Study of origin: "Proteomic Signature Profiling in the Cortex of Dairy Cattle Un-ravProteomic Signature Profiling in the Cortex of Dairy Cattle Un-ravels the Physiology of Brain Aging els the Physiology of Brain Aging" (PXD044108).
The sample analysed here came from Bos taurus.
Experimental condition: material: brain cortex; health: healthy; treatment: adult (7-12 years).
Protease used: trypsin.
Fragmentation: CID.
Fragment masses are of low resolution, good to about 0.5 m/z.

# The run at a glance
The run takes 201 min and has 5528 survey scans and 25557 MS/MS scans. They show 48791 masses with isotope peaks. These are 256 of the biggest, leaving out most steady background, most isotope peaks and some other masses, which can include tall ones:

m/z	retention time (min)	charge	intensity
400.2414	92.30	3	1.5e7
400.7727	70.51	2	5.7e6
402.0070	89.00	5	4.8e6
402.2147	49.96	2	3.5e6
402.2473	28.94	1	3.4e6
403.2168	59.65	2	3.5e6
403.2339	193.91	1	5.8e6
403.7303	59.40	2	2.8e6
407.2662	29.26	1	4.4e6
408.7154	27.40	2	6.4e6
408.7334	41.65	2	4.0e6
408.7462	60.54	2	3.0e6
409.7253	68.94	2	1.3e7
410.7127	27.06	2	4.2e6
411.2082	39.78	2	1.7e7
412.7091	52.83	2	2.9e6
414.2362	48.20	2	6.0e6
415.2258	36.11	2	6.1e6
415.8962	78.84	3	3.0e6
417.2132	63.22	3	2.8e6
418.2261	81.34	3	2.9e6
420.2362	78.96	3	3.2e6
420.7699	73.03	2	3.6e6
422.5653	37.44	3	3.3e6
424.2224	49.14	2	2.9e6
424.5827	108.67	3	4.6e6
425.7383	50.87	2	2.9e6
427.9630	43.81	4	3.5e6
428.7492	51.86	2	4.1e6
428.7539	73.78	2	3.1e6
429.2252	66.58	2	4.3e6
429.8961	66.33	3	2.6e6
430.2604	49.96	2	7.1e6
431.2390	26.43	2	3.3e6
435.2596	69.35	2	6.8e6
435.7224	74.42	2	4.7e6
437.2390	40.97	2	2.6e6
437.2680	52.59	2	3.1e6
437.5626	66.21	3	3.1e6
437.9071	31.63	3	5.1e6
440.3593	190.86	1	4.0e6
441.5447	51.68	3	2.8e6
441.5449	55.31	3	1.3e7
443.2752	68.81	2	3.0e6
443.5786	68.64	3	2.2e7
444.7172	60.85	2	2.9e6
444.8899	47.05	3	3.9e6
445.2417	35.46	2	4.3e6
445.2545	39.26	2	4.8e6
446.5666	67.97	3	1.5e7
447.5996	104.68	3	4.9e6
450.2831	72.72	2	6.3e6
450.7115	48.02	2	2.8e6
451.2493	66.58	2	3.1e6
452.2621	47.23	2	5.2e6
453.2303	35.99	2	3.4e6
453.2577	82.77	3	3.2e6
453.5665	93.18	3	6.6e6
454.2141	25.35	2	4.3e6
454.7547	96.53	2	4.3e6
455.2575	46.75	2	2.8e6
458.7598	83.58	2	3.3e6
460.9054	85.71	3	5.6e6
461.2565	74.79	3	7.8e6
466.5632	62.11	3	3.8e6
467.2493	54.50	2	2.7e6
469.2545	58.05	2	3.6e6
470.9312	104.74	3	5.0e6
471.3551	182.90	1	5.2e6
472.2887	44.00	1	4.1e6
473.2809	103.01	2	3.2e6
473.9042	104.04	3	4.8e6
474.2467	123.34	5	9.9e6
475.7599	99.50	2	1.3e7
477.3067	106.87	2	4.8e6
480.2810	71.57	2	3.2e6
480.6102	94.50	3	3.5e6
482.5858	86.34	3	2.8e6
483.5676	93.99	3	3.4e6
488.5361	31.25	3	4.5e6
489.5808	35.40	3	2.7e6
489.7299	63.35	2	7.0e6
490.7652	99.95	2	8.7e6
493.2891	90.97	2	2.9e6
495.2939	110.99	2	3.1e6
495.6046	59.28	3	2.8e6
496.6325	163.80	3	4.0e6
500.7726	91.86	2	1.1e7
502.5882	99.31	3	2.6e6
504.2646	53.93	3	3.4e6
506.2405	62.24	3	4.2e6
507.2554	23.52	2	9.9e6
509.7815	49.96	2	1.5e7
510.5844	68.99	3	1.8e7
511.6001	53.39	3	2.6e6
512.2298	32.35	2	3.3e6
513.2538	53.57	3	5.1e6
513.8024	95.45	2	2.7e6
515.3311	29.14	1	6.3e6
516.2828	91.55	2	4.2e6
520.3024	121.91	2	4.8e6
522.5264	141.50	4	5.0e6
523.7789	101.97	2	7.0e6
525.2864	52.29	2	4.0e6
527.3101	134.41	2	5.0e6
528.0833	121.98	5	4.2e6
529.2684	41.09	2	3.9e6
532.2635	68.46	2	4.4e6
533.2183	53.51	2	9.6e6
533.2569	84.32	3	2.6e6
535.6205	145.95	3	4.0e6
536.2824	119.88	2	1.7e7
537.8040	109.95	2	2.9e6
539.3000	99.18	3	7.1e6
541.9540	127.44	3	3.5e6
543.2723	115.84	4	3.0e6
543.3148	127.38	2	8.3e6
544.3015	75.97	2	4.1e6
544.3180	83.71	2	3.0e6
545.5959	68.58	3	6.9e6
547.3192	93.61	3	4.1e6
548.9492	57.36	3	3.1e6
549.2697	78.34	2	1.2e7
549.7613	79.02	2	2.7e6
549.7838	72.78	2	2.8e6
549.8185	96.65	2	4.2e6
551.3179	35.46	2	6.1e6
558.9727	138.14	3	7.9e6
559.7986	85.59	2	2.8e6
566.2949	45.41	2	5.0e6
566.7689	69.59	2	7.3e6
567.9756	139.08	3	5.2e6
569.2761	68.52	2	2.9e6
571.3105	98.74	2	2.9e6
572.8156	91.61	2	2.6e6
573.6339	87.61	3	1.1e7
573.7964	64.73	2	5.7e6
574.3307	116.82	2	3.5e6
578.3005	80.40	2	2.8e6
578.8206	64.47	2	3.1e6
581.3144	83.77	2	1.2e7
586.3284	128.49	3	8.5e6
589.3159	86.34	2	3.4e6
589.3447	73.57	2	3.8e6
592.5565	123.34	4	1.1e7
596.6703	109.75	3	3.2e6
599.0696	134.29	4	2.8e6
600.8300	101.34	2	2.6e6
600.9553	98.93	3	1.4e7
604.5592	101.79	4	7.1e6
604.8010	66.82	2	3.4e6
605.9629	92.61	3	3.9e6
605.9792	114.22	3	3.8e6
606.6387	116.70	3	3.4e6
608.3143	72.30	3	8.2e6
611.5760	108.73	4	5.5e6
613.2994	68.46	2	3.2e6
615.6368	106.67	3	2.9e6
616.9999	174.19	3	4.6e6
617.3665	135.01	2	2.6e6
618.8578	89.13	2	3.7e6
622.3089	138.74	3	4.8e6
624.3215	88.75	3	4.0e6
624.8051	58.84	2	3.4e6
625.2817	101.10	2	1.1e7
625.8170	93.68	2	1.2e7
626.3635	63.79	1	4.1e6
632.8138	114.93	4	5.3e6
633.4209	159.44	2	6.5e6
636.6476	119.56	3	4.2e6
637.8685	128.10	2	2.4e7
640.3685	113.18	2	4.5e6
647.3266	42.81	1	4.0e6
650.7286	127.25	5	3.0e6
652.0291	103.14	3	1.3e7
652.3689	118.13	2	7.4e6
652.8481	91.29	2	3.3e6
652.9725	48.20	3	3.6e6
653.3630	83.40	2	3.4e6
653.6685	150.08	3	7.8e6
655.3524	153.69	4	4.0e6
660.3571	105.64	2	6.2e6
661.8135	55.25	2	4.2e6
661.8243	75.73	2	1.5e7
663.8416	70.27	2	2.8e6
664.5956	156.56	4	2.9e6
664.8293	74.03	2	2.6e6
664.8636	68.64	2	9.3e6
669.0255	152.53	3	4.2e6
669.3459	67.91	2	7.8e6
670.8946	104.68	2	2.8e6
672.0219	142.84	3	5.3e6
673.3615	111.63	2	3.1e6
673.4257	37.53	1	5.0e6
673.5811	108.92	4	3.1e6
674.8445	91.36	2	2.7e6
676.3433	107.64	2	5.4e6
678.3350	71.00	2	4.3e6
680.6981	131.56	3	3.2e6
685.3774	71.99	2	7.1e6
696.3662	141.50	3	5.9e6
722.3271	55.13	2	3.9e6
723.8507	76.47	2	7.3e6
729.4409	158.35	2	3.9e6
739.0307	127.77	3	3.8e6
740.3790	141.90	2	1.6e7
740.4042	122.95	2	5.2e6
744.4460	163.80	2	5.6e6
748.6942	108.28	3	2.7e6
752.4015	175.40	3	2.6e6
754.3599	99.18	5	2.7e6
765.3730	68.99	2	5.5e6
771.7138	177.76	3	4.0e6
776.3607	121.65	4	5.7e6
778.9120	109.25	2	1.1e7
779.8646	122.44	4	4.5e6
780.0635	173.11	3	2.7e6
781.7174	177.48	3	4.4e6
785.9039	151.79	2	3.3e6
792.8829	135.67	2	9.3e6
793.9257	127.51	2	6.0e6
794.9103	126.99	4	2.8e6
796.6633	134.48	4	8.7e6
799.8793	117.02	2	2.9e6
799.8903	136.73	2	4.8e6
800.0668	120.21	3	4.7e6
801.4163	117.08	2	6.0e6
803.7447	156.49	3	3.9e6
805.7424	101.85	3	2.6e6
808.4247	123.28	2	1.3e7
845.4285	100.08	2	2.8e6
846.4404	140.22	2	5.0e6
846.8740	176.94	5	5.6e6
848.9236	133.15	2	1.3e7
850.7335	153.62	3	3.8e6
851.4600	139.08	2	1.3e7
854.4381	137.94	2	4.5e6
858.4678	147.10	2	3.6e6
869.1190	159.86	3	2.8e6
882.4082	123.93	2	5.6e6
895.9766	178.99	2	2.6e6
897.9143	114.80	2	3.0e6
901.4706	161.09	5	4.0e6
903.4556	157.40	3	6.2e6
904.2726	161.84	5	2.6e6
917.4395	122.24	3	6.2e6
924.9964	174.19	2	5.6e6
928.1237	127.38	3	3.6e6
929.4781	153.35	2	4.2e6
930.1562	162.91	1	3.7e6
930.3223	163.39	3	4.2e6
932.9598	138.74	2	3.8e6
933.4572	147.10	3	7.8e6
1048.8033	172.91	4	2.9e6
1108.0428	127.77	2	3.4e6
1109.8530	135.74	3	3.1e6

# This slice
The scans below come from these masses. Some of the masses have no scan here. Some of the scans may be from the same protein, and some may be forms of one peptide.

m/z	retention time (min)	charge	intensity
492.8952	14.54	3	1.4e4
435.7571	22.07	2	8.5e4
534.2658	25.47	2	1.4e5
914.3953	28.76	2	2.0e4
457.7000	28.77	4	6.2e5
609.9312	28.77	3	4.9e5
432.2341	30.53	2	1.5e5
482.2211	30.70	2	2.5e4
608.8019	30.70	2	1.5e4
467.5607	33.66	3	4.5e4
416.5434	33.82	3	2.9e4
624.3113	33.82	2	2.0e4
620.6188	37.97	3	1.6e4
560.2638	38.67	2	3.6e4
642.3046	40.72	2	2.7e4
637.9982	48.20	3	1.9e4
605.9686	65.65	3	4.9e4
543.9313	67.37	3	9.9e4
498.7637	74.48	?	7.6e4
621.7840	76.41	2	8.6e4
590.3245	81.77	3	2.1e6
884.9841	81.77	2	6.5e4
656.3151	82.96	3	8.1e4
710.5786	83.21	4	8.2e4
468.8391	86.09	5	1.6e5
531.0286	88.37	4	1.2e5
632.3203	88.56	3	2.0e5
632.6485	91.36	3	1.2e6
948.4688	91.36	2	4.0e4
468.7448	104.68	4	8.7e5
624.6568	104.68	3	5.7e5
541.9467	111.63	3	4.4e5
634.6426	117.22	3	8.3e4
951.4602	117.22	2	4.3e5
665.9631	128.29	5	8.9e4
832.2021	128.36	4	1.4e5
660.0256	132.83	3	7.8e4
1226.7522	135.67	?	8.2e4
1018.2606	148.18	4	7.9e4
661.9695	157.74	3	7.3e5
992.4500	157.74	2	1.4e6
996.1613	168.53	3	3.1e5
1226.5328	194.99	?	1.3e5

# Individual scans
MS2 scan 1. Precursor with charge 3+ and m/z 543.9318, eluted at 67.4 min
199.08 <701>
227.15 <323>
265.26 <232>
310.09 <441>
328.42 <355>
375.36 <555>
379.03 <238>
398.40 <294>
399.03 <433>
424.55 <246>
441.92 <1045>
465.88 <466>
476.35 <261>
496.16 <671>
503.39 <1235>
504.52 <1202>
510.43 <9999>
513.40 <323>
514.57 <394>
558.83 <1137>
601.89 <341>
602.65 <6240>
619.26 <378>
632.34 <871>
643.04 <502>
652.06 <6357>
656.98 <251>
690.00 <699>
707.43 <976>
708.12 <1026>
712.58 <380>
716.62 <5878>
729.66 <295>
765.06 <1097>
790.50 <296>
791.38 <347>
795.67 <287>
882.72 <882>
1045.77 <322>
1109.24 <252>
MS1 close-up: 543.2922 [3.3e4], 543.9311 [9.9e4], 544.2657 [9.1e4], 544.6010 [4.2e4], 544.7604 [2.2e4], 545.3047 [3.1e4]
Peak identities:
* 199.08 = b(2)+
* 328.42 = b(3)+
* 375.36 = y(3)+
* 398.40 = y(6)++
* 441.92 = y(7)++
* 503.39 = y(4)+
* 510.43 = y(13)+++
* 558.83 = y(9)++
* 602.65 = y(10)++
* 632.34 = y(5)+
* 643.04 = y(11)-H2O++
* 652.06 = y(11)++
* 707.43 = y(12)-H2O++
* 716.62 = y(12)++
* 765.06 = y(13)++
* 795.67 = y(6)+
* 882.72 = y(7)+
* 1045.77 = y(8)+
Peptide candidates:
- TPEVSAYSYEKAER 0.99
Source protein: Microtubule associated protein 1B (MAP1B, A0A3Q1MTY6)

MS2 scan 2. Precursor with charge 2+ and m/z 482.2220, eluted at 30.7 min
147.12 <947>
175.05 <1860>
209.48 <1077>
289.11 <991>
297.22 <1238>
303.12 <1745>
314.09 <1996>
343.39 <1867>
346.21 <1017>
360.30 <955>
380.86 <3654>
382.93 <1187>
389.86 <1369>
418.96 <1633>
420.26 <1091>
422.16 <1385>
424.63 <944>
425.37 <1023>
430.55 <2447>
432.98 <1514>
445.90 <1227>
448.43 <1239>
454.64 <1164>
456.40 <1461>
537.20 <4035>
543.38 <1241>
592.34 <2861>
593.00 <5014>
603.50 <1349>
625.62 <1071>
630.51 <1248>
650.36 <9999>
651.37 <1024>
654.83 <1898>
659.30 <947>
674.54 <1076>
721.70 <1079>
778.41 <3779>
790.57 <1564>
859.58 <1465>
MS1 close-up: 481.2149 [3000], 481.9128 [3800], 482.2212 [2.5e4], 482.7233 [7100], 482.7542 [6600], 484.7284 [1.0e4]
Peak identities:
* 175.05 = y(1)+
* 314.09 = b(3)+
* 380.86 = y(6)-H2O++
* 389.86 = y(6)++
* 422.16 = y(3)+
* 425.37 = y(7)++
* 537.20 = y(4)+
* 650.36 = y(5)+
* 651.37 = y(5)+ M+1
* 778.41 = y(6)+
Peptide candidates:
- NAQLDC(cam)SR 0.99
Source protein: Methionine adenosyltransferase 2 subunit beta (MAT2B, Q29RI9)

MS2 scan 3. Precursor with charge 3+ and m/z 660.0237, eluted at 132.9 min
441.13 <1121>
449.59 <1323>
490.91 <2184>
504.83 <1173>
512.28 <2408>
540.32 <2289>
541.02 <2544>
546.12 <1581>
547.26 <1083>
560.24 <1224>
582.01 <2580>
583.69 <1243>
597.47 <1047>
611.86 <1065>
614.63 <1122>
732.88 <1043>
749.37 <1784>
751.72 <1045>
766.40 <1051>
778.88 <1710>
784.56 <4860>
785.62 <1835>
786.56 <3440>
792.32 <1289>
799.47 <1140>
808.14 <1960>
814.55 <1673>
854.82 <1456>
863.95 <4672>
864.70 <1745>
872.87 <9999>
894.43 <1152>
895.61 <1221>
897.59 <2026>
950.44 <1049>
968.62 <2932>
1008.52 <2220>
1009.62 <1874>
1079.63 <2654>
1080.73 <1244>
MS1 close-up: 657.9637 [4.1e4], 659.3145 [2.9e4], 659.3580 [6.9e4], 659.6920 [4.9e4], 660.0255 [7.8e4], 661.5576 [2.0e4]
Peak identities:
* 449.59 = y(8)++
* 504.83 = b(9)++
* 512.28 = y(4)+
* 540.32 = b(10)++
* 732.88 = b(14)++
* 751.72 = y(14)++
* 766.40 = y(7)-H2O+
* 784.56 = y(7)+
* 785.62 = y(7)+ M+1
* 808.14 = y(15)++
* 814.55 = b(15)++
* 872.87 = y(16)++
* 895.61 = b(8)+
* 897.59 = y(8)+
* 968.62 = y(9)+
* 1008.52 = b(9)+
* 1079.63 = b(10)+
* 1080.73 = b(10)+ M+1
Peptide candidates:
- TMELLVHAIAINSAYTTK via the M+2 peak 0.99
Source protein: Calcium-transporting ATPase (ATP2B2, A0AAA9TEJ1)

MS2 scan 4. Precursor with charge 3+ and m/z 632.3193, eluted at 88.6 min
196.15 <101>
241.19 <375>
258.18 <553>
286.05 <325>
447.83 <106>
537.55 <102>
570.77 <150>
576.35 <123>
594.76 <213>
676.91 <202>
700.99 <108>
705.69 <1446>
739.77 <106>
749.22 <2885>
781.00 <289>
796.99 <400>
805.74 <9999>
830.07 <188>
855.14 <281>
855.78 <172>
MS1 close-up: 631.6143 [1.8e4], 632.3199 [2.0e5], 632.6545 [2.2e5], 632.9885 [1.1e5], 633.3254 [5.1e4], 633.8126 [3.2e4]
Peak identities:
* 258.18 = a(2)+
* 286.05 = b(2)+
* 676.91 = y(12)++
* 705.69 = y(13)++
* 749.22 = y(14)++
* 805.74 = y(15)++
* 855.14 = y(16)++
Peptide candidates:
- WVLSGSNGVTRPEYSSR 0.90
Source protein: Thy-1 membrane glycoprotein (THY1, F6QMY2)

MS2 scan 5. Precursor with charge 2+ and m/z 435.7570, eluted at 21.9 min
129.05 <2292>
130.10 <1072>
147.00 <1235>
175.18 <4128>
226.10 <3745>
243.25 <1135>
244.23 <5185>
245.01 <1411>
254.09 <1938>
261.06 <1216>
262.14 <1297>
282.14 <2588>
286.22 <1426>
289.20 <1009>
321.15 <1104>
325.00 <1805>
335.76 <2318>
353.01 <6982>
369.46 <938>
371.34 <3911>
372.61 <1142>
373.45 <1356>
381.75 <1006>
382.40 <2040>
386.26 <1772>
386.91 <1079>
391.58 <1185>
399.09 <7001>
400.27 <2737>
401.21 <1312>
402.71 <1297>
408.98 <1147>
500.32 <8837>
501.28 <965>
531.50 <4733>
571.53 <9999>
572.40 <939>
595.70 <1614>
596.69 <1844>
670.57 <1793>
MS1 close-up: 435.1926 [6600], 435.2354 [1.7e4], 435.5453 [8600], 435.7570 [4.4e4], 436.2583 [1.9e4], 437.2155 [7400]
Peak identities:
* 244.23 = y(2)+
* 282.14 = b(3)-H2O+
* 371.34 = b(4)+
* 372.61 = y(3)+
* 500.32 = y(5)+
* 501.28 = y(5)+ M+1
* 571.53 = y(6)+
* 572.40 = y(6)+ M+1
* 670.57 = y(7)+
Peptide candidates:
- EAVAAGKPK 0.99
Source protein: Microtubule associated protein 1B (MAP1B, A0A3Q1MTY6)

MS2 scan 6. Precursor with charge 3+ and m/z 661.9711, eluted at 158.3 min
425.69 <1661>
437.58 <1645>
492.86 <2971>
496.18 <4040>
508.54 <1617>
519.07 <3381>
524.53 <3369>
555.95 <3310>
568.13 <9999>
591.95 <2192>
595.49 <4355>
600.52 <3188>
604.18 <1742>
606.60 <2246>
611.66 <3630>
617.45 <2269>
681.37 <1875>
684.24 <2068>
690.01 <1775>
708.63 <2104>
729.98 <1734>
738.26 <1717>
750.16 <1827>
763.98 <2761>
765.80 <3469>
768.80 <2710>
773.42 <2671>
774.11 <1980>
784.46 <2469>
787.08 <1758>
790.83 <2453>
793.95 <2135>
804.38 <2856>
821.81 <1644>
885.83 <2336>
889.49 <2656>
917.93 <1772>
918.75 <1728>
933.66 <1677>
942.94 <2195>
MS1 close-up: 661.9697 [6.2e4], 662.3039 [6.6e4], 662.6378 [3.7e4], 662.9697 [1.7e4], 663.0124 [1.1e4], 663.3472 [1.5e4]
Peak identities:
* 437.58 = y(3)+
* 508.54 = y(4)+
* 524.53 = y(9)++
* 568.13 = y(10)++
* 595.49 = y(5)+
* 606.60 = b(5)+
* 690.01 = y(12)++
* 708.63 = y(6)+
* 765.80 = b(14)-H2O++
* 821.81 = y(7)+
Peptide candidates:
- MEDTEPFSPELLSAMMR 0.99
Source protein: Guanine nucleotide-binding protein G(o) subunit alpha (GNAO1, P08239)

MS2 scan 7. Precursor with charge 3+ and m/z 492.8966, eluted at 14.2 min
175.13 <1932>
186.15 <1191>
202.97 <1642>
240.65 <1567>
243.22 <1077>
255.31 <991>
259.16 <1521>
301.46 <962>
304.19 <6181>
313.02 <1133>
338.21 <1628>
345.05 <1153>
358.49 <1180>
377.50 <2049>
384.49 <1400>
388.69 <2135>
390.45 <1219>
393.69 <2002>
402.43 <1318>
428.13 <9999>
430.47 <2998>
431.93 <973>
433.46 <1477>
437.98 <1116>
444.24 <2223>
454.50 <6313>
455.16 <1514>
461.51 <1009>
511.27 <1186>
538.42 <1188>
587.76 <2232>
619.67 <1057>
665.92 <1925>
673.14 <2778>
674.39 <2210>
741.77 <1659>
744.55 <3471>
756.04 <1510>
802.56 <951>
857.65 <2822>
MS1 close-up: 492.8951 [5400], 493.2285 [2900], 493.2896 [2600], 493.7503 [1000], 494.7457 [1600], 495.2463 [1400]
Peak identities:
* 175.13 = y(1)+
* 202.97 = b(2)+
* 304.19 = y(2)+
* 338.21 = y(6)++
* 430.47 = b(8)++ or b(4)+
* 454.50 = y(12)+++
* 587.76 = b(11)++
* 673.14 = b(6)+ or y(12)-NH3++
Peptide candidates:
- DSARQDEGKGEER 0.98
Source protein: Neuromodulin (GAP43, P06836)

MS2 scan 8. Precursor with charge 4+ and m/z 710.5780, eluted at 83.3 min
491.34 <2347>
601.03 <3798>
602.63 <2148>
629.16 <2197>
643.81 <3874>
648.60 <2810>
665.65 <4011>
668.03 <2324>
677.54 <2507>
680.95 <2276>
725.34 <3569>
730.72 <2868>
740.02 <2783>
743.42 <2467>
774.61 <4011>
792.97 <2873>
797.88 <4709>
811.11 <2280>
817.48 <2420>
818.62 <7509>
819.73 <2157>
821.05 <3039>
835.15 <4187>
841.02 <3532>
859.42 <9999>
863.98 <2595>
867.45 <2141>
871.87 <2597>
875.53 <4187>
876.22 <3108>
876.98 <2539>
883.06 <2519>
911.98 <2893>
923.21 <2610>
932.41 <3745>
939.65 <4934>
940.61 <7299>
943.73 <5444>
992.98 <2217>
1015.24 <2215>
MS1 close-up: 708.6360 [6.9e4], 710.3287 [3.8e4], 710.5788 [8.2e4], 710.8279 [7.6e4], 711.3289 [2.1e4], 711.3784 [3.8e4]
Peak identities: none
Peptide candidates: not identified

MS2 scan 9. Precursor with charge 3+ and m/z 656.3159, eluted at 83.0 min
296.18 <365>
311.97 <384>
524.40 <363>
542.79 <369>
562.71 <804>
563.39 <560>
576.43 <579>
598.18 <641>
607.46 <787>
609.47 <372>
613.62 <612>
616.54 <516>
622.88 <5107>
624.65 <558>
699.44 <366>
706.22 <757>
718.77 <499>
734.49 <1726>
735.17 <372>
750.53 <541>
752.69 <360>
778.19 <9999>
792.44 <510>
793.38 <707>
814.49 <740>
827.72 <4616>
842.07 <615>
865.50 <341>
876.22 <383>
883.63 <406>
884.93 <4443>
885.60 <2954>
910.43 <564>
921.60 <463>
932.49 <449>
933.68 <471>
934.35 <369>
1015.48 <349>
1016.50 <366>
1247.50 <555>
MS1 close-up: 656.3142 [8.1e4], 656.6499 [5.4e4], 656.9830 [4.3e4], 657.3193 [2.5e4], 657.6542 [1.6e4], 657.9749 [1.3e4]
Peak identities:
* 296.18 = b(3)-H2O+
* 542.79 = y(9)++
* 563.39 = y(5)+
* 622.88 = y(16)+++
* 624.65 = y(10)++
* 706.22 = y(11)++
* 734.49 = y(12)++
* 778.19 = y(13)++
* 792.44 = y(7)+
* 827.72 = y(14)++
* 865.50 = b(8)-H2O+
* 884.93 = y(15)++
* 921.60 = y(8)+
* 933.68 = y(16)++
* 1247.50 = y(10)+
Peptide candidates:
- TPDVSGYYYEKTESVTK 0.99
Source protein: Microtubule associated protein 1B (MAP1B, A0A3Q1MTY6)

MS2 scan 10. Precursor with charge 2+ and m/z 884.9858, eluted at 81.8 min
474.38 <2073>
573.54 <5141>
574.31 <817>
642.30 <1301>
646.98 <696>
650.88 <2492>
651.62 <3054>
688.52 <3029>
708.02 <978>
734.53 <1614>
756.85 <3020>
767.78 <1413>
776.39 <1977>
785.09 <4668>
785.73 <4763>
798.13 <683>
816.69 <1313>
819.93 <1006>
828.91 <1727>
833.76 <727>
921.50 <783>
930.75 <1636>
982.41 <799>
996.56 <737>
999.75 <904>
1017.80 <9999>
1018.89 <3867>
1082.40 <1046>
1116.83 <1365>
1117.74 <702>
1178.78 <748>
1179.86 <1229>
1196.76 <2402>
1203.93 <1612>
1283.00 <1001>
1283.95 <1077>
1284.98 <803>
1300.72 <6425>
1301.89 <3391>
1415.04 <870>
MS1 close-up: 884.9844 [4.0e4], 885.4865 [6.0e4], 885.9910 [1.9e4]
Peak identities:
* 474.38 = y(4)+
* 573.54 = y(5)+
* 688.52 = y(6)+
* 708.02 = y(13)++
* 734.53 = b(8)-H2O+
* 756.85 = y(14)++
* 785.09 = y(15)++
* 798.13 = b(16)++
* 816.69 = y(7)+
* 828.91 = y(16)++
* 930.75 = y(8)+
* 999.75 = y(9)-H2O+
* 1017.80 = y(9)+
* 1018.89 = y(9)+ M+1
* 1116.83 = y(10)+
* 1117.74 = y(10)+ M+1
* 1178.78 = b(12)-H2O+
* 1196.76 = b(12)+
* 1203.93 = y(11)+
* 1283.95 = y(12)-NH3+
* 1284.98 = y(12)-NH3+ M+1
* 1300.72 = y(12)+
* 1301.89 = y(12)+ M+1
* 1415.04 = y(13)+
Peptide candidates:
- LSGPNPSVSNKDVSVLR 0.99
Source protein: Thy-1 membrane glycoprotein (THY1, F6QMY2)

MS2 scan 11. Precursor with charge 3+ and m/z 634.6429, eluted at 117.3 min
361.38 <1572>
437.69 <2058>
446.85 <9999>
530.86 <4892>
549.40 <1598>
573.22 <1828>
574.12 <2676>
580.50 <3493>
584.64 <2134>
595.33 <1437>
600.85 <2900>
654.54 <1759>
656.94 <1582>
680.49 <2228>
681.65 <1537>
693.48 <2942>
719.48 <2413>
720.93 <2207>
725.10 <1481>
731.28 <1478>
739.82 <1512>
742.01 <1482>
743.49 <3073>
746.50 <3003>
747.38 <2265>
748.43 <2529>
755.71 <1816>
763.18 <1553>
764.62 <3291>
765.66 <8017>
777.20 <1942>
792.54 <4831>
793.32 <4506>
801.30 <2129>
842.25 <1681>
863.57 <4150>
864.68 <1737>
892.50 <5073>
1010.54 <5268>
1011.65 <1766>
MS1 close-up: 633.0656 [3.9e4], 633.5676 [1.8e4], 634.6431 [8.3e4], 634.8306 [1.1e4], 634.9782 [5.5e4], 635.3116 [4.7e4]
Peak identities:
* 361.38 = y(3)+
* 446.85 = y(8)++
* 530.86 = y(10)++
* 549.40 = y(5)+
* 580.50 = y(11)++
* 680.49 = y(6)+
* 720.93 = b(15)++
* 743.49 = b(8)+
* 764.62 = y(15)++
* 892.50 = y(8)+
* 1010.54 = b(11)+
* 1011.65 = b(11)+ M+1
Peptide candidates:
- GFIGPGVDVPAPDMSTGER 0.90
Source protein: Glutamate dehydrogenase 1, mitochondrial (GLUD1, P00366)

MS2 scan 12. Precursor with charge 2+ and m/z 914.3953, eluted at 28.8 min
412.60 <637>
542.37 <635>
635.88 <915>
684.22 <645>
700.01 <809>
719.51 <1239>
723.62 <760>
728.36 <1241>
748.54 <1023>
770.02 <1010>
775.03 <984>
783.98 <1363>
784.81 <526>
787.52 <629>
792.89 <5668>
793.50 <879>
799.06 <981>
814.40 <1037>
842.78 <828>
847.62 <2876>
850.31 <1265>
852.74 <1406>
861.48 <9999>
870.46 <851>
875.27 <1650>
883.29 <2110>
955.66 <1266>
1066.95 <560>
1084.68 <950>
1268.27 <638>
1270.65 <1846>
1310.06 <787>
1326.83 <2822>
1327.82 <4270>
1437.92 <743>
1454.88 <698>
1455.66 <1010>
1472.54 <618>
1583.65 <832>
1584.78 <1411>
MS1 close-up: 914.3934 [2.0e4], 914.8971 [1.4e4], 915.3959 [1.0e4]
Peak identities:
* 635.88 = y(11)++
* 700.01 = y(12)++
* 719.51 = y(13)-H2O++
* 783.98 = y(14)-H2O++
* 792.89 = y(14)++
* 850.31 = y(15)++
* 955.66 = y(8)+
* 1084.68 = y(9)+
* 1270.65 = y(11)+
* 1326.83 = b(12)-H2O+
* 1327.82 = b(12)-NH3+
* 1437.92 = y(13)-H2O+
* 1454.88 = b(13)-H2O+
* 1455.66 = y(13)+ or b(13)-NH3+
* 1472.54 = b(13)+
* 1583.65 = b(14)-H2O+
* 1584.78 = y(14)+
Peptide candidates:
- QDEGKGEEREADQEHA 0.99
Source protein: Neuromodulin (GAP43, P06836)

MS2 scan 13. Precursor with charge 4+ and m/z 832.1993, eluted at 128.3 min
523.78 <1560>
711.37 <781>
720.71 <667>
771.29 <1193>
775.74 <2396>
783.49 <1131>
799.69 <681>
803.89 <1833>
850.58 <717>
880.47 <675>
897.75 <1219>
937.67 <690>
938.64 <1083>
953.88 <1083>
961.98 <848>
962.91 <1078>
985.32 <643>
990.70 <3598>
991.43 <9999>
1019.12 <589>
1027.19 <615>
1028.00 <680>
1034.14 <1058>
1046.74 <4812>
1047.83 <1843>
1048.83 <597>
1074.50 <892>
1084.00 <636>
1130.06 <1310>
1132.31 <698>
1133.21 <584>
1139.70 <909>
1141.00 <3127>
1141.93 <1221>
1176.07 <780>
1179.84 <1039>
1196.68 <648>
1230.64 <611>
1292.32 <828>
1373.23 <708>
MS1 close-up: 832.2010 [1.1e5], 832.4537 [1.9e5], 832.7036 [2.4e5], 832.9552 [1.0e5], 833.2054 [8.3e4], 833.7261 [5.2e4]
Peak identities:
* 850.58 = y(7)+
* 897.75 = b(15)++
* 937.67 = b(8)+
* 961.98 = b(16)++
* 990.70 = y(25)+++
* 1046.74 = y(9)+
* 1047.83 = y(9)+ M+1
* 1074.50 = y(18)++
* 1130.06 = y(19)-H2O++ or y(19)-NH3++
* 1141.00 = b(19)++
* 1179.84 = b(10)+
* 1373.23 = y(23)++
Peptide candidates:
- DIKPQLELIEDEEKLKQTEPVEAYVIQK 0.90
Source protein: Microtubule associated protein 1B (MAP1B, A0A3Q1MTY6)

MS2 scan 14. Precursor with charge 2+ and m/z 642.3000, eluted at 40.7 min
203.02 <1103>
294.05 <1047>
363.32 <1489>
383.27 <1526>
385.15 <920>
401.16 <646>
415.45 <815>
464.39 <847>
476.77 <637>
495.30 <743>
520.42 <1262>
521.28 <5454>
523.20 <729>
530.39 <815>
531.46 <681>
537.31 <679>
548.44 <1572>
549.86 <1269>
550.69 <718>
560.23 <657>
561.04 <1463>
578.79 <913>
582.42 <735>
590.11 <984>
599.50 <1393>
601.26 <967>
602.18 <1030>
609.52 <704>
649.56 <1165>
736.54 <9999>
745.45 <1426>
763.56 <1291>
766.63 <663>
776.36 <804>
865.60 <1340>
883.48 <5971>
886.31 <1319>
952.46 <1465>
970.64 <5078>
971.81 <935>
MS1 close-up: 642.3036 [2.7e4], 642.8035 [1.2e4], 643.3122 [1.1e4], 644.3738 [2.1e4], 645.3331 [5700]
Peak identities:
* 363.32 = y(3)+
* 383.27 = b(5)-H2O+
* 464.39 = y(4)+
* 520.42 = a(6)+
* 521.28 = y(5)+
* 530.39 = b(6)-H2O+
* 548.44 = b(6)+
* 549.86 = y(10)++
* 649.56 = y(6)+
* 736.54 = y(7)+
* 745.45 = b(8)-H2O+
* 763.56 = b(8)+
* 865.60 = y(8)-H2O+
* 883.48 = y(8)+
* 970.64 = y(9)+
* 971.81 = y(9)+ M+1
Peptide candidates:
- GAGQSFSQGTTSR 0.90
Source protein: Catenin delta 2 (CTNND2, A0A3Q1M8I2)

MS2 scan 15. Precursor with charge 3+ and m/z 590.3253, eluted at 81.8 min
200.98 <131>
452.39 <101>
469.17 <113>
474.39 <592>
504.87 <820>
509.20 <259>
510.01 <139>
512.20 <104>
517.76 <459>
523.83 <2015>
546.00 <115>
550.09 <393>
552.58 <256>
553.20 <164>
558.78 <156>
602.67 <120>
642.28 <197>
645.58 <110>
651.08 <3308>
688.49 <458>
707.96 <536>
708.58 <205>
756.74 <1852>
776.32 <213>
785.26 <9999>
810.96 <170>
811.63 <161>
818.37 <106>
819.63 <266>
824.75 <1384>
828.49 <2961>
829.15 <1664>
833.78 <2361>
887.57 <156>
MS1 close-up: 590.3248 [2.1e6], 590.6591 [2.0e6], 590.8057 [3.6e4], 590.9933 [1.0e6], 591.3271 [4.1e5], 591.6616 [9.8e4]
Same neutral mass as scan 10, in a different charge state and at about the same time. The peaks in common include that scan's y(4)+, y(6)+, y(13)++, y(14)++, y(15)++ and y(16)++.
Peak identities:
* 474.39 = y(4)+
* 504.87 = y(14)+++
* 509.20 = y(9)++
* 523.83 = y(15)+++
* 651.08 = y(12)++
* 688.49 = y(6)+
* 707.96 = y(13)++
* 756.74 = y(14)++
* 785.26 = y(15)++
* 819.63 = y(16)-H2O++
* 828.49 = y(16)++
Peptide candidates:
- LSGPNPSVSNKDVSVLR 0.99
Source protein: Thy-1 membrane glycoprotein (THY1, F6QMY2)

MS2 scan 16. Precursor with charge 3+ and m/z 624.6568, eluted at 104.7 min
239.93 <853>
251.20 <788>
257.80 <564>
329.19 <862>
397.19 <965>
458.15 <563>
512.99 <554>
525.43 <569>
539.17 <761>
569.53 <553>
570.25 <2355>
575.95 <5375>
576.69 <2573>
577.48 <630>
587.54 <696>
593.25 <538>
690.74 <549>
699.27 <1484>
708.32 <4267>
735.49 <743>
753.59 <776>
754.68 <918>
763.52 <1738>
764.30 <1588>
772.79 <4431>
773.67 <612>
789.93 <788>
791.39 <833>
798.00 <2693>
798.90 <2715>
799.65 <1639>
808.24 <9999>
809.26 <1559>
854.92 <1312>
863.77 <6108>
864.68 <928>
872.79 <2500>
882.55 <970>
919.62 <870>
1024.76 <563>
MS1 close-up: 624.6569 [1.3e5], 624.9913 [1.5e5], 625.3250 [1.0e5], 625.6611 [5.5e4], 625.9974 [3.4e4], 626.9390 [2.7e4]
Peak identities:
* 329.19 = b(3)+
* 397.19 = y(3)+
* 458.15 = b(4)+
* 512.99 = y(9)++
* 525.43 = y(4)+
* 539.17 = y(14)+++
* 575.95 = b(15)+++ or y(15)-H2O+++
* 699.27 = y(12)-H2O++ or y(12)-NH3++
* 708.32 = y(12)++
* 735.49 = y(6)-H2O+
* 753.59 = y(6)+
* 763.52 = y(13)-H2O++
* 772.79 = y(13)++
* 798.00 = b(14)-H2O++
* 808.24 = y(14)++
* 863.77 = b(15)++
* 882.55 = y(7)+
* 919.62 = b(8)+
* 1024.76 = y(9)+
Peptide candidates:
- (ac)-SQAEFDKAAEEVKHLK 0.99
Source protein: Acyl-CoA-binding protein (DBI, P07107)

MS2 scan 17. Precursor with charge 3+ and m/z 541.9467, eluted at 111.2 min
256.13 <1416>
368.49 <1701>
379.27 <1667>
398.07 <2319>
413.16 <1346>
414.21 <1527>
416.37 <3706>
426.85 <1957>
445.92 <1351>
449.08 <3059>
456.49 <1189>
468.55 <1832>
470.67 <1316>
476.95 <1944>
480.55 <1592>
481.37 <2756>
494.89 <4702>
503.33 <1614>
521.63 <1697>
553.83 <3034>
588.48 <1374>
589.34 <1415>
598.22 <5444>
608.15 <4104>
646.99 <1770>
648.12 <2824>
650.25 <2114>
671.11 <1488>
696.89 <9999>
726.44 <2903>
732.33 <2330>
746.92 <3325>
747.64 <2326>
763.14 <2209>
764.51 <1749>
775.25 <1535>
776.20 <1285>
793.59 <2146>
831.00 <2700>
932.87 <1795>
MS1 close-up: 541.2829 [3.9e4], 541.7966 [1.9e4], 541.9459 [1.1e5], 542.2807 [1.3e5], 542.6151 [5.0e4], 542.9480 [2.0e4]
Peak identities:
* 413.16 = b(4)-H2O+
* 416.37 = y(7)++
* 589.34 = b(11)++
* 646.99 = y(11)++
* 732.33 = y(6)+
* 746.92 = y(13)++
Peptide candidates:
- MTVVQAYVGDIHYK 0.90
Source protein: Calcium-transporting ATPase (ATP2B2, A0AAA9TEJ1)

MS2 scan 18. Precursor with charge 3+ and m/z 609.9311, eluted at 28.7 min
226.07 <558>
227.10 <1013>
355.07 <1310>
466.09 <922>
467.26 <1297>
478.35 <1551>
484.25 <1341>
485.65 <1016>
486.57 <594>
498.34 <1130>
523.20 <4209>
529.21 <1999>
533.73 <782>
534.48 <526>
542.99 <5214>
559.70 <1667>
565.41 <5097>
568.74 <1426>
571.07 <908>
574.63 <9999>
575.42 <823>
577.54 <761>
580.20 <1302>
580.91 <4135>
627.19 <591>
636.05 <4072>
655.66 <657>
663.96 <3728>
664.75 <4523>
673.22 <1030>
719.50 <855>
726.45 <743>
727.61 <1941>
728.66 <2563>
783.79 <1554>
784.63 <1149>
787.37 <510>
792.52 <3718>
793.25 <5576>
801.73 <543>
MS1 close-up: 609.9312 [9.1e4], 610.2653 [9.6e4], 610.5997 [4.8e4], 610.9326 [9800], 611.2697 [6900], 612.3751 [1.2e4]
Peak identities:
* 226.07 = b(2)-H2O+
* 227.10 = y(2)+
* 355.07 = b(3)-H2O+
* 467.26 = y(4)-NH3+ or y(12)+++
* 478.35 = y(8)++
* 484.25 = y(4)+
* 533.73 = y(9)-H2O++
* 542.99 = y(9)++
* 580.20 = b(10)++ or b(15)+++
* 636.05 = y(11)++
* 663.96 = b(12)-H2O++
* 673.22 = b(12)++
* 719.50 = y(13)-H2O++
* 726.45 = b(7)-H2O+
* 728.66 = y(13)++
* 783.79 = y(14)-H2O++
* 793.25 = y(14)++
* 801.73 = b(14)++
Peptide candidates:
- QDEGKGEEREADQEHA 0.99
Source protein: Neuromodulin (GAP43, P06836)

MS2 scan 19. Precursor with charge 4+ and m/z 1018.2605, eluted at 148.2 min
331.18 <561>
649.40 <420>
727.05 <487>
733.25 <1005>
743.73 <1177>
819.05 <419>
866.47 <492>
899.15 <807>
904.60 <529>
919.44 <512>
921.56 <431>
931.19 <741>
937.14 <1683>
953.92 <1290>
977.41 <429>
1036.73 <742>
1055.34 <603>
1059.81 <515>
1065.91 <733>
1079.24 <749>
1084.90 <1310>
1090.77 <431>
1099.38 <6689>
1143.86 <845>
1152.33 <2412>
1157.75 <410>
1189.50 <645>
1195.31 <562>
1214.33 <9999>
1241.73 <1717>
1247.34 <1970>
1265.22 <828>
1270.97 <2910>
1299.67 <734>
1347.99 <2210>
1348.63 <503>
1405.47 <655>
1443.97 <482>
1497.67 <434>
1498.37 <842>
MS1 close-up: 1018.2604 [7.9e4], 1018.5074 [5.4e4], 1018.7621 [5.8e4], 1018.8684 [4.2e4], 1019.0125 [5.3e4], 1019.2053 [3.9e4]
Peak identities:
* 331.18 = b(3)+
* 733.25 = y(19)+++
* 743.73 = y(13)++
* 866.47 = y(23)+++
* 899.15 = y(24)+++
* 937.14 = b(18)++ or y(25)+++
* 953.92 = b(26)+++
* 1036.73 = y(27)+++
* 1084.90 = y(29)+++
* 1099.38 = y(19)++
* 1152.33 = y(31)+++
* 1214.33 = y(33)+++
* 1241.73 = y(22)++
* 1247.34 = y(34)+++
* 1270.97 = y(35)+++
* 1299.67 = y(23)++
* 1347.99 = y(24)++
* 1497.67 = y(26)++
Peptide candidates:
- C(cam)VAVGESDGSIWNPDGIDPKELEDFKLQHGTILGFPK via the M+1 peak 0.70
- C(cam)VAVGESDGSIWN(deam)PDGIDPKELEDFKLQHGTILGFPK 0.10
- something unlisted 0.20
Source protein: a variant or close relative of Glutamate dehydrogenase 1, mitochondrial (GLUD1, P00366), if the peptide is right

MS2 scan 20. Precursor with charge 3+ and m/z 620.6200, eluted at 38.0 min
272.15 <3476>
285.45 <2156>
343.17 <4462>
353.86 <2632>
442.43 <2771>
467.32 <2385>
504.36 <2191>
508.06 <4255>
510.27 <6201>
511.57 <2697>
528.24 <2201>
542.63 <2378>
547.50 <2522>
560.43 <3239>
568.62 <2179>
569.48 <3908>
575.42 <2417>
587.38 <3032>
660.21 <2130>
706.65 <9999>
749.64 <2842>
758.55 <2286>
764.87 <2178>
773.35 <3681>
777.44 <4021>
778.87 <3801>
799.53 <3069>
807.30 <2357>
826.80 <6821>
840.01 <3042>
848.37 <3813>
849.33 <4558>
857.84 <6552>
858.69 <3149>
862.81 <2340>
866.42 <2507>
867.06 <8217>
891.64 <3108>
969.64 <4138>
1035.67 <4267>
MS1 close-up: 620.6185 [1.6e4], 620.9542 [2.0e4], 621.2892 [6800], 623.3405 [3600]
Peak identities:
* 353.86 = y(6)++ or b(6)-H2O++
* 442.43 = y(4)+
* 542.63 = b(10)++
* 706.65 = y(6)+
* 749.64 = y(14)-H2O++
* 758.55 = y(14)++
* 777.44 = y(7)+
* 807.30 = b(15)++ or y(15)-H2O++
* 857.84 = b(16)++
* 866.42 = y(16)++
* 891.64 = y(8)+
* 969.64 = b(9)+
* 1035.67 = y(10)+
Peptide candidates:
- KTDYESTGSNATYHGTK 0.99
Source protein: Catenin delta 2 (CTNND2, A0A3Q1M8I2)

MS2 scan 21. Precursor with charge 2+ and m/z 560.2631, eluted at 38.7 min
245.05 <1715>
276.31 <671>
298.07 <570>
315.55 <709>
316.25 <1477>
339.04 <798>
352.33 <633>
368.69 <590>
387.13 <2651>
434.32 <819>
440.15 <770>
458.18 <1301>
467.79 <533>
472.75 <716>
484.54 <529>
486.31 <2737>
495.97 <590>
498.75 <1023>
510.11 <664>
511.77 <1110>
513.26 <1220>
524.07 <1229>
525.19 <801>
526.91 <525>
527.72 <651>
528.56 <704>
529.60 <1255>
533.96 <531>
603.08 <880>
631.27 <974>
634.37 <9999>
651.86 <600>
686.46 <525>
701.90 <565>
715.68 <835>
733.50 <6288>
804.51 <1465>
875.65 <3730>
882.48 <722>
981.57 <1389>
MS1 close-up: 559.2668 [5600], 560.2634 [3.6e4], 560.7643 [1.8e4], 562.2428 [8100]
Peak identities:
* 245.05 = b(2)+
* 276.31 = y(2)+
* 298.07 = b(3)-H2O+
* 316.25 = b(3)+
* 387.13 = b(4)+
* 434.32 = y(4)+
* 486.31 = b(5)+
* 634.37 = y(6)+
* 686.46 = b(7)+
* 733.50 = y(7)+
* 804.51 = y(8)+
* 875.65 = y(9)+
Peptide candidates:
- DEAAVAEGTEK 0.99
Source protein: Neuromodulin (GAP43, P06836)

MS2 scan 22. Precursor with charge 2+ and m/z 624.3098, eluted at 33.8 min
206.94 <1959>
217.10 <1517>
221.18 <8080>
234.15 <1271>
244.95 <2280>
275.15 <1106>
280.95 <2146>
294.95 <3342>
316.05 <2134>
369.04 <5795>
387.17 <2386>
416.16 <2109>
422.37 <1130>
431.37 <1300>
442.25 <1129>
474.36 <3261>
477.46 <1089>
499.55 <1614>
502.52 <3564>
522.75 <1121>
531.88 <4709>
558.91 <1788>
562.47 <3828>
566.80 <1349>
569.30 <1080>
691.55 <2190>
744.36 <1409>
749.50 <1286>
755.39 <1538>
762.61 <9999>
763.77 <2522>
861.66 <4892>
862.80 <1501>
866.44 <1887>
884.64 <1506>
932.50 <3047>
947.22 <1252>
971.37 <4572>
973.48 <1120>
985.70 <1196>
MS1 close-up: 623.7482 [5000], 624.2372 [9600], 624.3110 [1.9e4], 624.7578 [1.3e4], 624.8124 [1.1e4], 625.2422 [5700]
Compared with scan 21, this peptide measures about 128.09 Da heavier. Recurring here: that scan's b(2)+, b(3)+ and b(4)+. Shifted by that mass: scan 21's y(4)+ to 562.47 (y(5)+ here), y(6)+ to 762.61 (y(7)+ here), y(7)+ to 861.66 (y(8)+ here), y(8)+ to 932.50 (y(9)+ here).
Peak identities:
* 217.10 = a(2)+
* 244.95 = b(2)+
* 275.15 = y(2)+
* 316.05 = b(3)+
* 387.17 = b(4)+
* 431.37 = y(8)++
* 502.52 = y(10)++
* 562.47 = y(5)+
* 566.80 = y(11)++
* 691.55 = y(6)+
* 762.61 = y(7)+
* 763.77 = y(7)+ M+1
* 861.66 = y(8)+
* 862.80 = y(8)+ M+1
* 932.50 = y(9)+
* 973.48 = b(10)+
* 985.70 = y(10)-H2O+
Peptide candidates:
- DEAAVAEGTEKK 0.99
Source protein: Neuromodulin (GAP43, P06836)

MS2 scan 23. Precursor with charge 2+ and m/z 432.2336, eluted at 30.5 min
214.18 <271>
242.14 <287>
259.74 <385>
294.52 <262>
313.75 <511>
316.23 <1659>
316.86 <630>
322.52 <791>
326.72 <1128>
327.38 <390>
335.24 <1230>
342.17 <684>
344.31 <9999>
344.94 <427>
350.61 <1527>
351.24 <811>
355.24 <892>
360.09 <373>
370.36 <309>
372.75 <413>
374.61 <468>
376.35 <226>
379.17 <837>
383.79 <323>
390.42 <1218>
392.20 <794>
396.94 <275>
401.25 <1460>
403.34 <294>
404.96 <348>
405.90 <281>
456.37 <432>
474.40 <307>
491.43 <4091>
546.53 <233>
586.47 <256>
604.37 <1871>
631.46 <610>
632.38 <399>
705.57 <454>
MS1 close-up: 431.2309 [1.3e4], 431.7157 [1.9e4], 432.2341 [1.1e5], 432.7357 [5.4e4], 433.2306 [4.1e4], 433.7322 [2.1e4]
Peak identities:
* 242.14 = b(3)-H2O+
* 344.31 = y(6)-H2O++
* 355.24 = b(4)-H2O+
* 390.42 = y(3)+
* 456.37 = b(5)-H2O+
* 491.43 = y(4)+
* 586.47 = y(5)-H2O+
* 604.37 = y(5)+
* 705.57 = y(6)+
Peptide candidates:
- TGTLTTNR 0.95
Source protein: Calcium-transporting ATPase (ATP2B2, A0AAA9TEJ1)

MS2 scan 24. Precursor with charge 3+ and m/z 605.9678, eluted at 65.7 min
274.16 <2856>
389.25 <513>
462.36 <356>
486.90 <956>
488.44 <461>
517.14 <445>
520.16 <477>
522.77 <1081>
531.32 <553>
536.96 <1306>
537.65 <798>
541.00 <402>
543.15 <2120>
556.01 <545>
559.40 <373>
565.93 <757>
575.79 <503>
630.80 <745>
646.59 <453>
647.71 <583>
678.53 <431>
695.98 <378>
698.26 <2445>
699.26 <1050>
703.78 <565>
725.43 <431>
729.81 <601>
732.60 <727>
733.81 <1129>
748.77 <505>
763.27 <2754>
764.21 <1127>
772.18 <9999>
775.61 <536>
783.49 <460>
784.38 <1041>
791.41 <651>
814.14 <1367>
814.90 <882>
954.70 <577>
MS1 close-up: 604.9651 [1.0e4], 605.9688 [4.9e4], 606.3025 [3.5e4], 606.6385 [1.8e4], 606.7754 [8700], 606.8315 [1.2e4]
Peak identities:
* 274.16 = y(2)+
* 389.25 = y(3)+
* 772.18 = b(13)++
* 791.41 = b(7)+
Peptide candidates:
- SALREAYYSEEKDVR 0.99
Source protein: Microtubule associated protein 1B (MAP1B, A0A3Q1MTY6)

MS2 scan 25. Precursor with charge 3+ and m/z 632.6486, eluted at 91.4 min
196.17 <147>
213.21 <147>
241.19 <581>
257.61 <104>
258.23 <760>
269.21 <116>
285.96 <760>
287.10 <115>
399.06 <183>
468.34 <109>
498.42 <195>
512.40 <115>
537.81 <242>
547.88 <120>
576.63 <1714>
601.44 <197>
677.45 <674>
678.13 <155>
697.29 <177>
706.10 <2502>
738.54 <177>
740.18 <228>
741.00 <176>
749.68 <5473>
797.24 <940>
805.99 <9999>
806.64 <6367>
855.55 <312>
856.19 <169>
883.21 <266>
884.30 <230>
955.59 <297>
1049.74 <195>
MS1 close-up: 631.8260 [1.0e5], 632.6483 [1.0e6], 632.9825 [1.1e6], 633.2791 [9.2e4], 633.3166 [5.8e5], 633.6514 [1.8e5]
Against scan 4, this peptide measures about 0.99 Da heavier. Recurring here: that scan's b(2)+, y(13)++, y(14)++, y(15)++ and y(16)++.
Peak identities:
* 285.96 = b(2)+
* 537.81 = y(15)+++
* 576.63 = y(10)++
* 677.45 = y(12)++
* 706.10 = y(13)++
* 740.18 = y(14)-H2O++
* 749.68 = y(14)++
* 797.24 = y(15)-NH3++ or y(15)-H2O++
* 805.99 = y(15)++
* 855.55 = y(16)++
* 883.21 = b(9)-H2O+
Peptide candidates:
- WVLSGSN(deam)GVTRPEYSSR 0.90
Source protein: Thy-1 membrane glycoprotein (THY1, F6QMY2)

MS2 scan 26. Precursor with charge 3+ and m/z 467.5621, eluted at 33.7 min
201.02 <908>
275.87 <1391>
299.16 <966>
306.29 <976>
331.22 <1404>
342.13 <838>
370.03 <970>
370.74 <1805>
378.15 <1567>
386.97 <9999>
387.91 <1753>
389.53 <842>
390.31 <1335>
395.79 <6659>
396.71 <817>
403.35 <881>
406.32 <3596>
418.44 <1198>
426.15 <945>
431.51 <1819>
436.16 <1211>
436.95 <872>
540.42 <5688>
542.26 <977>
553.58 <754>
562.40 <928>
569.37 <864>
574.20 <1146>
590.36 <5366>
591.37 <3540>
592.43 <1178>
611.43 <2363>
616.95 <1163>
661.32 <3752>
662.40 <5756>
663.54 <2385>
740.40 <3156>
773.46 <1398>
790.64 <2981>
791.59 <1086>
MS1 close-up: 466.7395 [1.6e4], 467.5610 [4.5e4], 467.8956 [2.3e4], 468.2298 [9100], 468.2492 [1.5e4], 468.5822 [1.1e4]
Peak identities:
* 306.29 = b(7)++
* 331.22 = y(6)++
* 370.74 = b(8)++
* 390.31 = y(3)+
* 395.79 = y(7)++
* 406.32 = b(9)++
* 431.51 = y(8)++
* 540.42 = b(6)+
* 590.36 = y(5)+
* 611.43 = b(7)+
* 661.32 = y(6)+
* 740.40 = b(8)+
* 790.64 = y(7)+
* 791.59 = y(7)+ M+1
Peptide candidates:
- KGDAPAAEAEANEK 0.90
Source protein: Neuromodulin (GAP43, P06836)

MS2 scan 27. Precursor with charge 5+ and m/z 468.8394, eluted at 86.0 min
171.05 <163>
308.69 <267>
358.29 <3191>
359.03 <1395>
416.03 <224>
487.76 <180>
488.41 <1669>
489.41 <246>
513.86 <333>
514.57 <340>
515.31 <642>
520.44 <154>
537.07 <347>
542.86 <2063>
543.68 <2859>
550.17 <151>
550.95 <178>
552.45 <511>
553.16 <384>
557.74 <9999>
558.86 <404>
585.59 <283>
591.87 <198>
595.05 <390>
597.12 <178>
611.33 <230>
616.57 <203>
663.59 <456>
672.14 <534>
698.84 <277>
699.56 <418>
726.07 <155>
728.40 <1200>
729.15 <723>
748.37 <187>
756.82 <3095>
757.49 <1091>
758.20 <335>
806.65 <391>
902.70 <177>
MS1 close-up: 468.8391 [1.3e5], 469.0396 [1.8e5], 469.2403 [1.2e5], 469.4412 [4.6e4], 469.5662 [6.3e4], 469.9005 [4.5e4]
Peak identities: none
Peptide candidates: unassigned

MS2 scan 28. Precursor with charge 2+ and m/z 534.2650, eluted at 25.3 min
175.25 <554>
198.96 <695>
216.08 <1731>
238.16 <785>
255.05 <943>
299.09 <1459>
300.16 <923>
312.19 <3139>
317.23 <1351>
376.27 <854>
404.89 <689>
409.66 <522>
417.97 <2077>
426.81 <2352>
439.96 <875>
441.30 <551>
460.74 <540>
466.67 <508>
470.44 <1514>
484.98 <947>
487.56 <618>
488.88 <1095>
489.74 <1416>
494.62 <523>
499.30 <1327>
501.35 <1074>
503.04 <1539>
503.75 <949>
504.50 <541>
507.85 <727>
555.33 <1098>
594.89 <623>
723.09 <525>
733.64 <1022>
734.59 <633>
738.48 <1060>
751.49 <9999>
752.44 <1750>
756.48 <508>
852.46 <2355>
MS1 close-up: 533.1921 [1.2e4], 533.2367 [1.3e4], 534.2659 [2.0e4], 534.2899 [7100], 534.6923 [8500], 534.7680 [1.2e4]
Peak identities:
* 175.25 = y(1)+
* 198.96 = b(2)-NH3+
* 216.08 = b(2)+
* 299.09 = b(3)-H2O+
* 312.19 = y(2)+
* 317.23 = b(3)+
* 376.27 = y(6)++
* 426.81 = y(7)++
* 555.33 = y(4)+
* 751.49 = y(6)+
* 752.44 = y(6)+ M+1
* 756.48 = b(7)+
* 852.46 = y(7)+
Peptide candidates:
- SQTPVQDHR 0.99
Source protein: Microtubule associated protein 1B (MAP1B, A0A3Q1MTY6)

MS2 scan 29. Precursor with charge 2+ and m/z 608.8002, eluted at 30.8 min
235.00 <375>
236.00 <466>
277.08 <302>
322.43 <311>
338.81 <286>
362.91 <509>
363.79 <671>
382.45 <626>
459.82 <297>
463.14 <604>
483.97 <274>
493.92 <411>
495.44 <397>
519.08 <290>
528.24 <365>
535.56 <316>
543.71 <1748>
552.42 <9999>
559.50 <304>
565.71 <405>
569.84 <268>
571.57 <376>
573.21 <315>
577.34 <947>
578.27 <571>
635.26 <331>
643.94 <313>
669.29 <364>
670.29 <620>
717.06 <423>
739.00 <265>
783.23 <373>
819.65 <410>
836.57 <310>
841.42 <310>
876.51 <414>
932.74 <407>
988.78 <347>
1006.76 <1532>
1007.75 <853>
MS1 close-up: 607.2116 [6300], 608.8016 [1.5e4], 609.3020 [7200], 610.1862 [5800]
Peak identities:
* 463.14 = y(5)+
* 543.71 = y(12)-H2O++ or y(12)-NH3++
* 552.42 = y(12)++
* 577.34 = y(6)+
* 841.42 = b(9)+
* 1006.76 = y(11)+
* 1007.75 = y(11)+ M+1
Peptide candidates:
- LPGGNNSNSAASK 0.90
Source protein: Catenin delta 2 (CTNND2, A0A3Q1M8I2)

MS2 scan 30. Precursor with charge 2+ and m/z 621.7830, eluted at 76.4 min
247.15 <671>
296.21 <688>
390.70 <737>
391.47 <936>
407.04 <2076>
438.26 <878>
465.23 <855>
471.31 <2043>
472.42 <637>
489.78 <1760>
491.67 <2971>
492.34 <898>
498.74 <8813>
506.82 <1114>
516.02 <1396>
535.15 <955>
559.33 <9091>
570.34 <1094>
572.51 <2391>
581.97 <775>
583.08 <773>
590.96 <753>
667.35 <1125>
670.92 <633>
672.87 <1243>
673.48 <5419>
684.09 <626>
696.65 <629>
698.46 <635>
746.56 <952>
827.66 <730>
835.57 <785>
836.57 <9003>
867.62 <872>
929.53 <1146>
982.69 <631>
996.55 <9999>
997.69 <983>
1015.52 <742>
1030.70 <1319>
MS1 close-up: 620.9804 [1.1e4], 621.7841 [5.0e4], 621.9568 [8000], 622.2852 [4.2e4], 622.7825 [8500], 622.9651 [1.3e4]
Peak identities:
* 247.15 = b(2)+
* 391.47 = y(3)+
* 407.04 = b(3)+
* 489.78 = y(8)-H2O++
* 498.74 = y(8)++
* 559.33 = y(5)+
* 570.34 = b(4)+
* 572.51 = y(9)++
* 667.35 = b(5)-NH3+
* 673.48 = y(6)+
* 835.57 = b(7)-NH3+
* 836.57 = y(7)+
* 996.55 = y(8)+
* 997.69 = y(8)+ M+1
Peptide candidates:
- VFC(cam)YNPATDR 0.99
Source protein: Kelch repeat and BTB domain containing 11 (KBTBD11, E1BF13)

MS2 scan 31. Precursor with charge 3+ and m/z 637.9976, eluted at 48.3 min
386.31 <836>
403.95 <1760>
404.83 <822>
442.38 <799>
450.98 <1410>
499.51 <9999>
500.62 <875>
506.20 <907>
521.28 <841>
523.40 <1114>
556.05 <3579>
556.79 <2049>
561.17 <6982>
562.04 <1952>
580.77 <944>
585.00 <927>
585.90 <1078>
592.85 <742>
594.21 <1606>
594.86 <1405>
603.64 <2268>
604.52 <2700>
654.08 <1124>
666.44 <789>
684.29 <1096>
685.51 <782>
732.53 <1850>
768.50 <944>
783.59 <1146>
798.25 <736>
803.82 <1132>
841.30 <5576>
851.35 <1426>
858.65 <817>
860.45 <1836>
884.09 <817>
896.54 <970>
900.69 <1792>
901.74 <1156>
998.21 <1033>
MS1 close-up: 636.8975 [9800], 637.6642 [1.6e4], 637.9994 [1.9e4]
Peak identities:
* 386.31 = y(4)-H2O+
* 450.98 = y(9)++
* 499.51 = y(10)++
* 556.05 = y(11)++
* 561.17 = y(16)+++
* 604.52 = y(6)+
* 732.53 = y(7)+
* 803.82 = y(8)+
* 841.30 = y(16)++
* 896.54 = b(8)-H2O+
* 900.69 = y(9)+
* 901.74 = y(9)+ M+1
Peptide candidates:
- ETPSKEELPPAKAEGAEK via the M+1 peak 0.90
Source protein: Microtubule associated protein 1B (MAP1B, A0A3Q1MTY6)

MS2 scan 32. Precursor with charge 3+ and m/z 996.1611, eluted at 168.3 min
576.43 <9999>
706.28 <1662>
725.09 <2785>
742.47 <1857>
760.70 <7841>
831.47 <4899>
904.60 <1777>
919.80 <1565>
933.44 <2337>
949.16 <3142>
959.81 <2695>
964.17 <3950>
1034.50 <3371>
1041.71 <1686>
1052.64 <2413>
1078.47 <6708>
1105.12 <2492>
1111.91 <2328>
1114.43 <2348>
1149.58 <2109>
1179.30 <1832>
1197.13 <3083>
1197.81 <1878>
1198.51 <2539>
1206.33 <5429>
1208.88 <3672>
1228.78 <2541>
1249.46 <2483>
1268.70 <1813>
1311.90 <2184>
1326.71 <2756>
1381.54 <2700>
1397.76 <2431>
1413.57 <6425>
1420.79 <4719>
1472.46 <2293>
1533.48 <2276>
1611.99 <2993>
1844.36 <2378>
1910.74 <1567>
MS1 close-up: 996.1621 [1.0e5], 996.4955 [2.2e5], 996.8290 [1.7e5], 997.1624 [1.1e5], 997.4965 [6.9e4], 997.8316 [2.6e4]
Peak identities:
* 576.43 = y(5)+
* 760.70 = y(7)+
* 831.47 = y(8)+
* 1041.71 = y(10)-NH3+
* 1078.47 = b(21)++
* 1105.12 = b(22)-H2O++
* 1114.43 = b(22)++ or y(21)-NH3++
* 1149.58 = b(23)++
* 1197.13 = b(24)-H2O++
* 1206.33 = b(24)++
* 1249.46 = b(25)++
* 1413.57 = b(14)+
* 1420.79 = b(28)++
Peptide candidates:
- SYSSSSGSLMPSLESLDLSQVAAISNDLK 0.60
- something unlisted 0.40
Source protein: Neurofilament light polypeptide (NEFL, P02548), if the peptide is right

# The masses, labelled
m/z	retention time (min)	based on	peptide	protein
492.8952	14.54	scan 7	DSARQDEGKGEER	GAP43
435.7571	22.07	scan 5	EAVAAGKPK	MAP1B
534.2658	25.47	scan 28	SQTPVQDHR	MAP1B
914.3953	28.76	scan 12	QDEGKGEEREADQEHA	GAP43
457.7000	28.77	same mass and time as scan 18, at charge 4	QDEGKGEEREADQEHA	GAP43
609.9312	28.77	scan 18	QDEGKGEEREADQEHA	GAP43
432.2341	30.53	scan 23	TGTLTTNR	ATP2B2
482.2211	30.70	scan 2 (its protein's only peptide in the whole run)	NAQLDC(cam)SR	MAT2B (rests on one peptide)
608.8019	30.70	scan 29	LPGGNNSNSAASK	CTNND2
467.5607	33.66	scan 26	KGDAPAAEAEANEK	GAP43
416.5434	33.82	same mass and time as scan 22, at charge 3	DEAAVAEGTEKK	GAP43
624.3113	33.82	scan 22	DEAAVAEGTEKK	GAP43
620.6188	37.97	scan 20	KTDYESTGSNATYHGTK	CTNND2
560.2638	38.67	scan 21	DEAAVAEGTEK	GAP43
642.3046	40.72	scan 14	GAGQSFSQGTTSR	CTNND2
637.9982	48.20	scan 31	ETPSKEELPPAKAEGAEK via the M+1 peak	MAP1B
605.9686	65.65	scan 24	SALREAYYSEEKDVR	MAP1B
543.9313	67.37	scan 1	TPEVSAYSYEKAER	MAP1B
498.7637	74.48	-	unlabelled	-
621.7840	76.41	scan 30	VFC(cam)YNPATDR	KBTBD11
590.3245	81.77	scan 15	LSGPNPSVSNKDVSVLR	THY1
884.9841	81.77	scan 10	LSGPNPSVSNKDVSVLR	THY1
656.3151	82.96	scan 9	TPDVSGYYYEKTESVTK	MAP1B
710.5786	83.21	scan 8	unlabelled	-
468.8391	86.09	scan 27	unlabelled	-
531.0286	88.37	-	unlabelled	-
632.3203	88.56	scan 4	WVLSGSNGVTRPEYSSR	THY1
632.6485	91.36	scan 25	WVLSGSN(deam)GVTRPEYSSR	THY1
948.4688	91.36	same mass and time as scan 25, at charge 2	WVLSGSN(deam)GVTRPEYSSR	THY1
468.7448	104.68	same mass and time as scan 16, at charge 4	(ac)-SQAEFDKAAEEVKHLK	DBI
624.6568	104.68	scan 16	(ac)-SQAEFDKAAEEVKHLK	DBI
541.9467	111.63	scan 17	MTVVQAYVGDIHYK	ATP2B2
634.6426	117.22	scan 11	GFIGPGVDVPAPDMSTGER	GLUD1
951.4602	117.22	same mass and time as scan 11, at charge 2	GFIGPGVDVPAPDMSTGER	GLUD1
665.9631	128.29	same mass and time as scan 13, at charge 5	DIKPQLELIEDEEKLKQTEPVEAYVIQK	MAP1B
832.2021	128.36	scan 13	DIKPQLELIEDEEKLKQTEPVEAYVIQK	MAP1B
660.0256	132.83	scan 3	TMELLVHAIAINSAYTTK via the M+2 peak	ATP2B2
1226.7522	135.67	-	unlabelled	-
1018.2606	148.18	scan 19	C(cam)VAVGESDGSIWNPDGIDPKELEDFKLQHGTILGFPK via the M+1 peak (uncertain)	a variant or close relative of GLUD1, if the peptide is right
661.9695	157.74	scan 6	MEDTEPFSPELLSAMMR	GNAO1
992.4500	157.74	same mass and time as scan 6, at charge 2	MEDTEPFSPELLSAMMR	GNAO1
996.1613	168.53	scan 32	SYSSSSGSLMPSLESLDLSQVAAISNDLK (uncertain)	NEFL, if the peptide is right
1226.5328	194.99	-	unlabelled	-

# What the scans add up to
- Scans 1, 5, 9, 13, 24, 28 and 31: 7 peptides of Microtubule associated protein 1B (MAP1B, A0A3Q1MTY6). These scans cover residues 604-621, 769-777, 850-877, 1212-1226, 1626-1634, 1893-1909 and 1961-1974 of its 2463 residues.
- Scans 3, 17 and 23: 3 peptides of Calcium-transporting ATPase (ATP2B2, A0AAA9TEJ1). These scans cover residues 501-522 and 534-551 of its 1243 residues.
- Scans 4, 10, 15 and 25: 2 peptides of Thy-1 membrane glycoprotein (THY1, F6QMY2). These scans cover residues 104-120 and 151-167 of its 204 residues.
- Scans 7, 12, 18, 21, 22 and 26: 5 peptides of Neuromodulin (GAP43, P06836). These scans cover residues 56-81 and 223-242 of its 242 residues.
- Scans 14, 20 and 29: 3 peptides of Catenin delta 2 (CTNND2, A0A3Q1M8I2). These scans cover residues 197-209, 967-979 and 1113-1129 of its 1251 residues.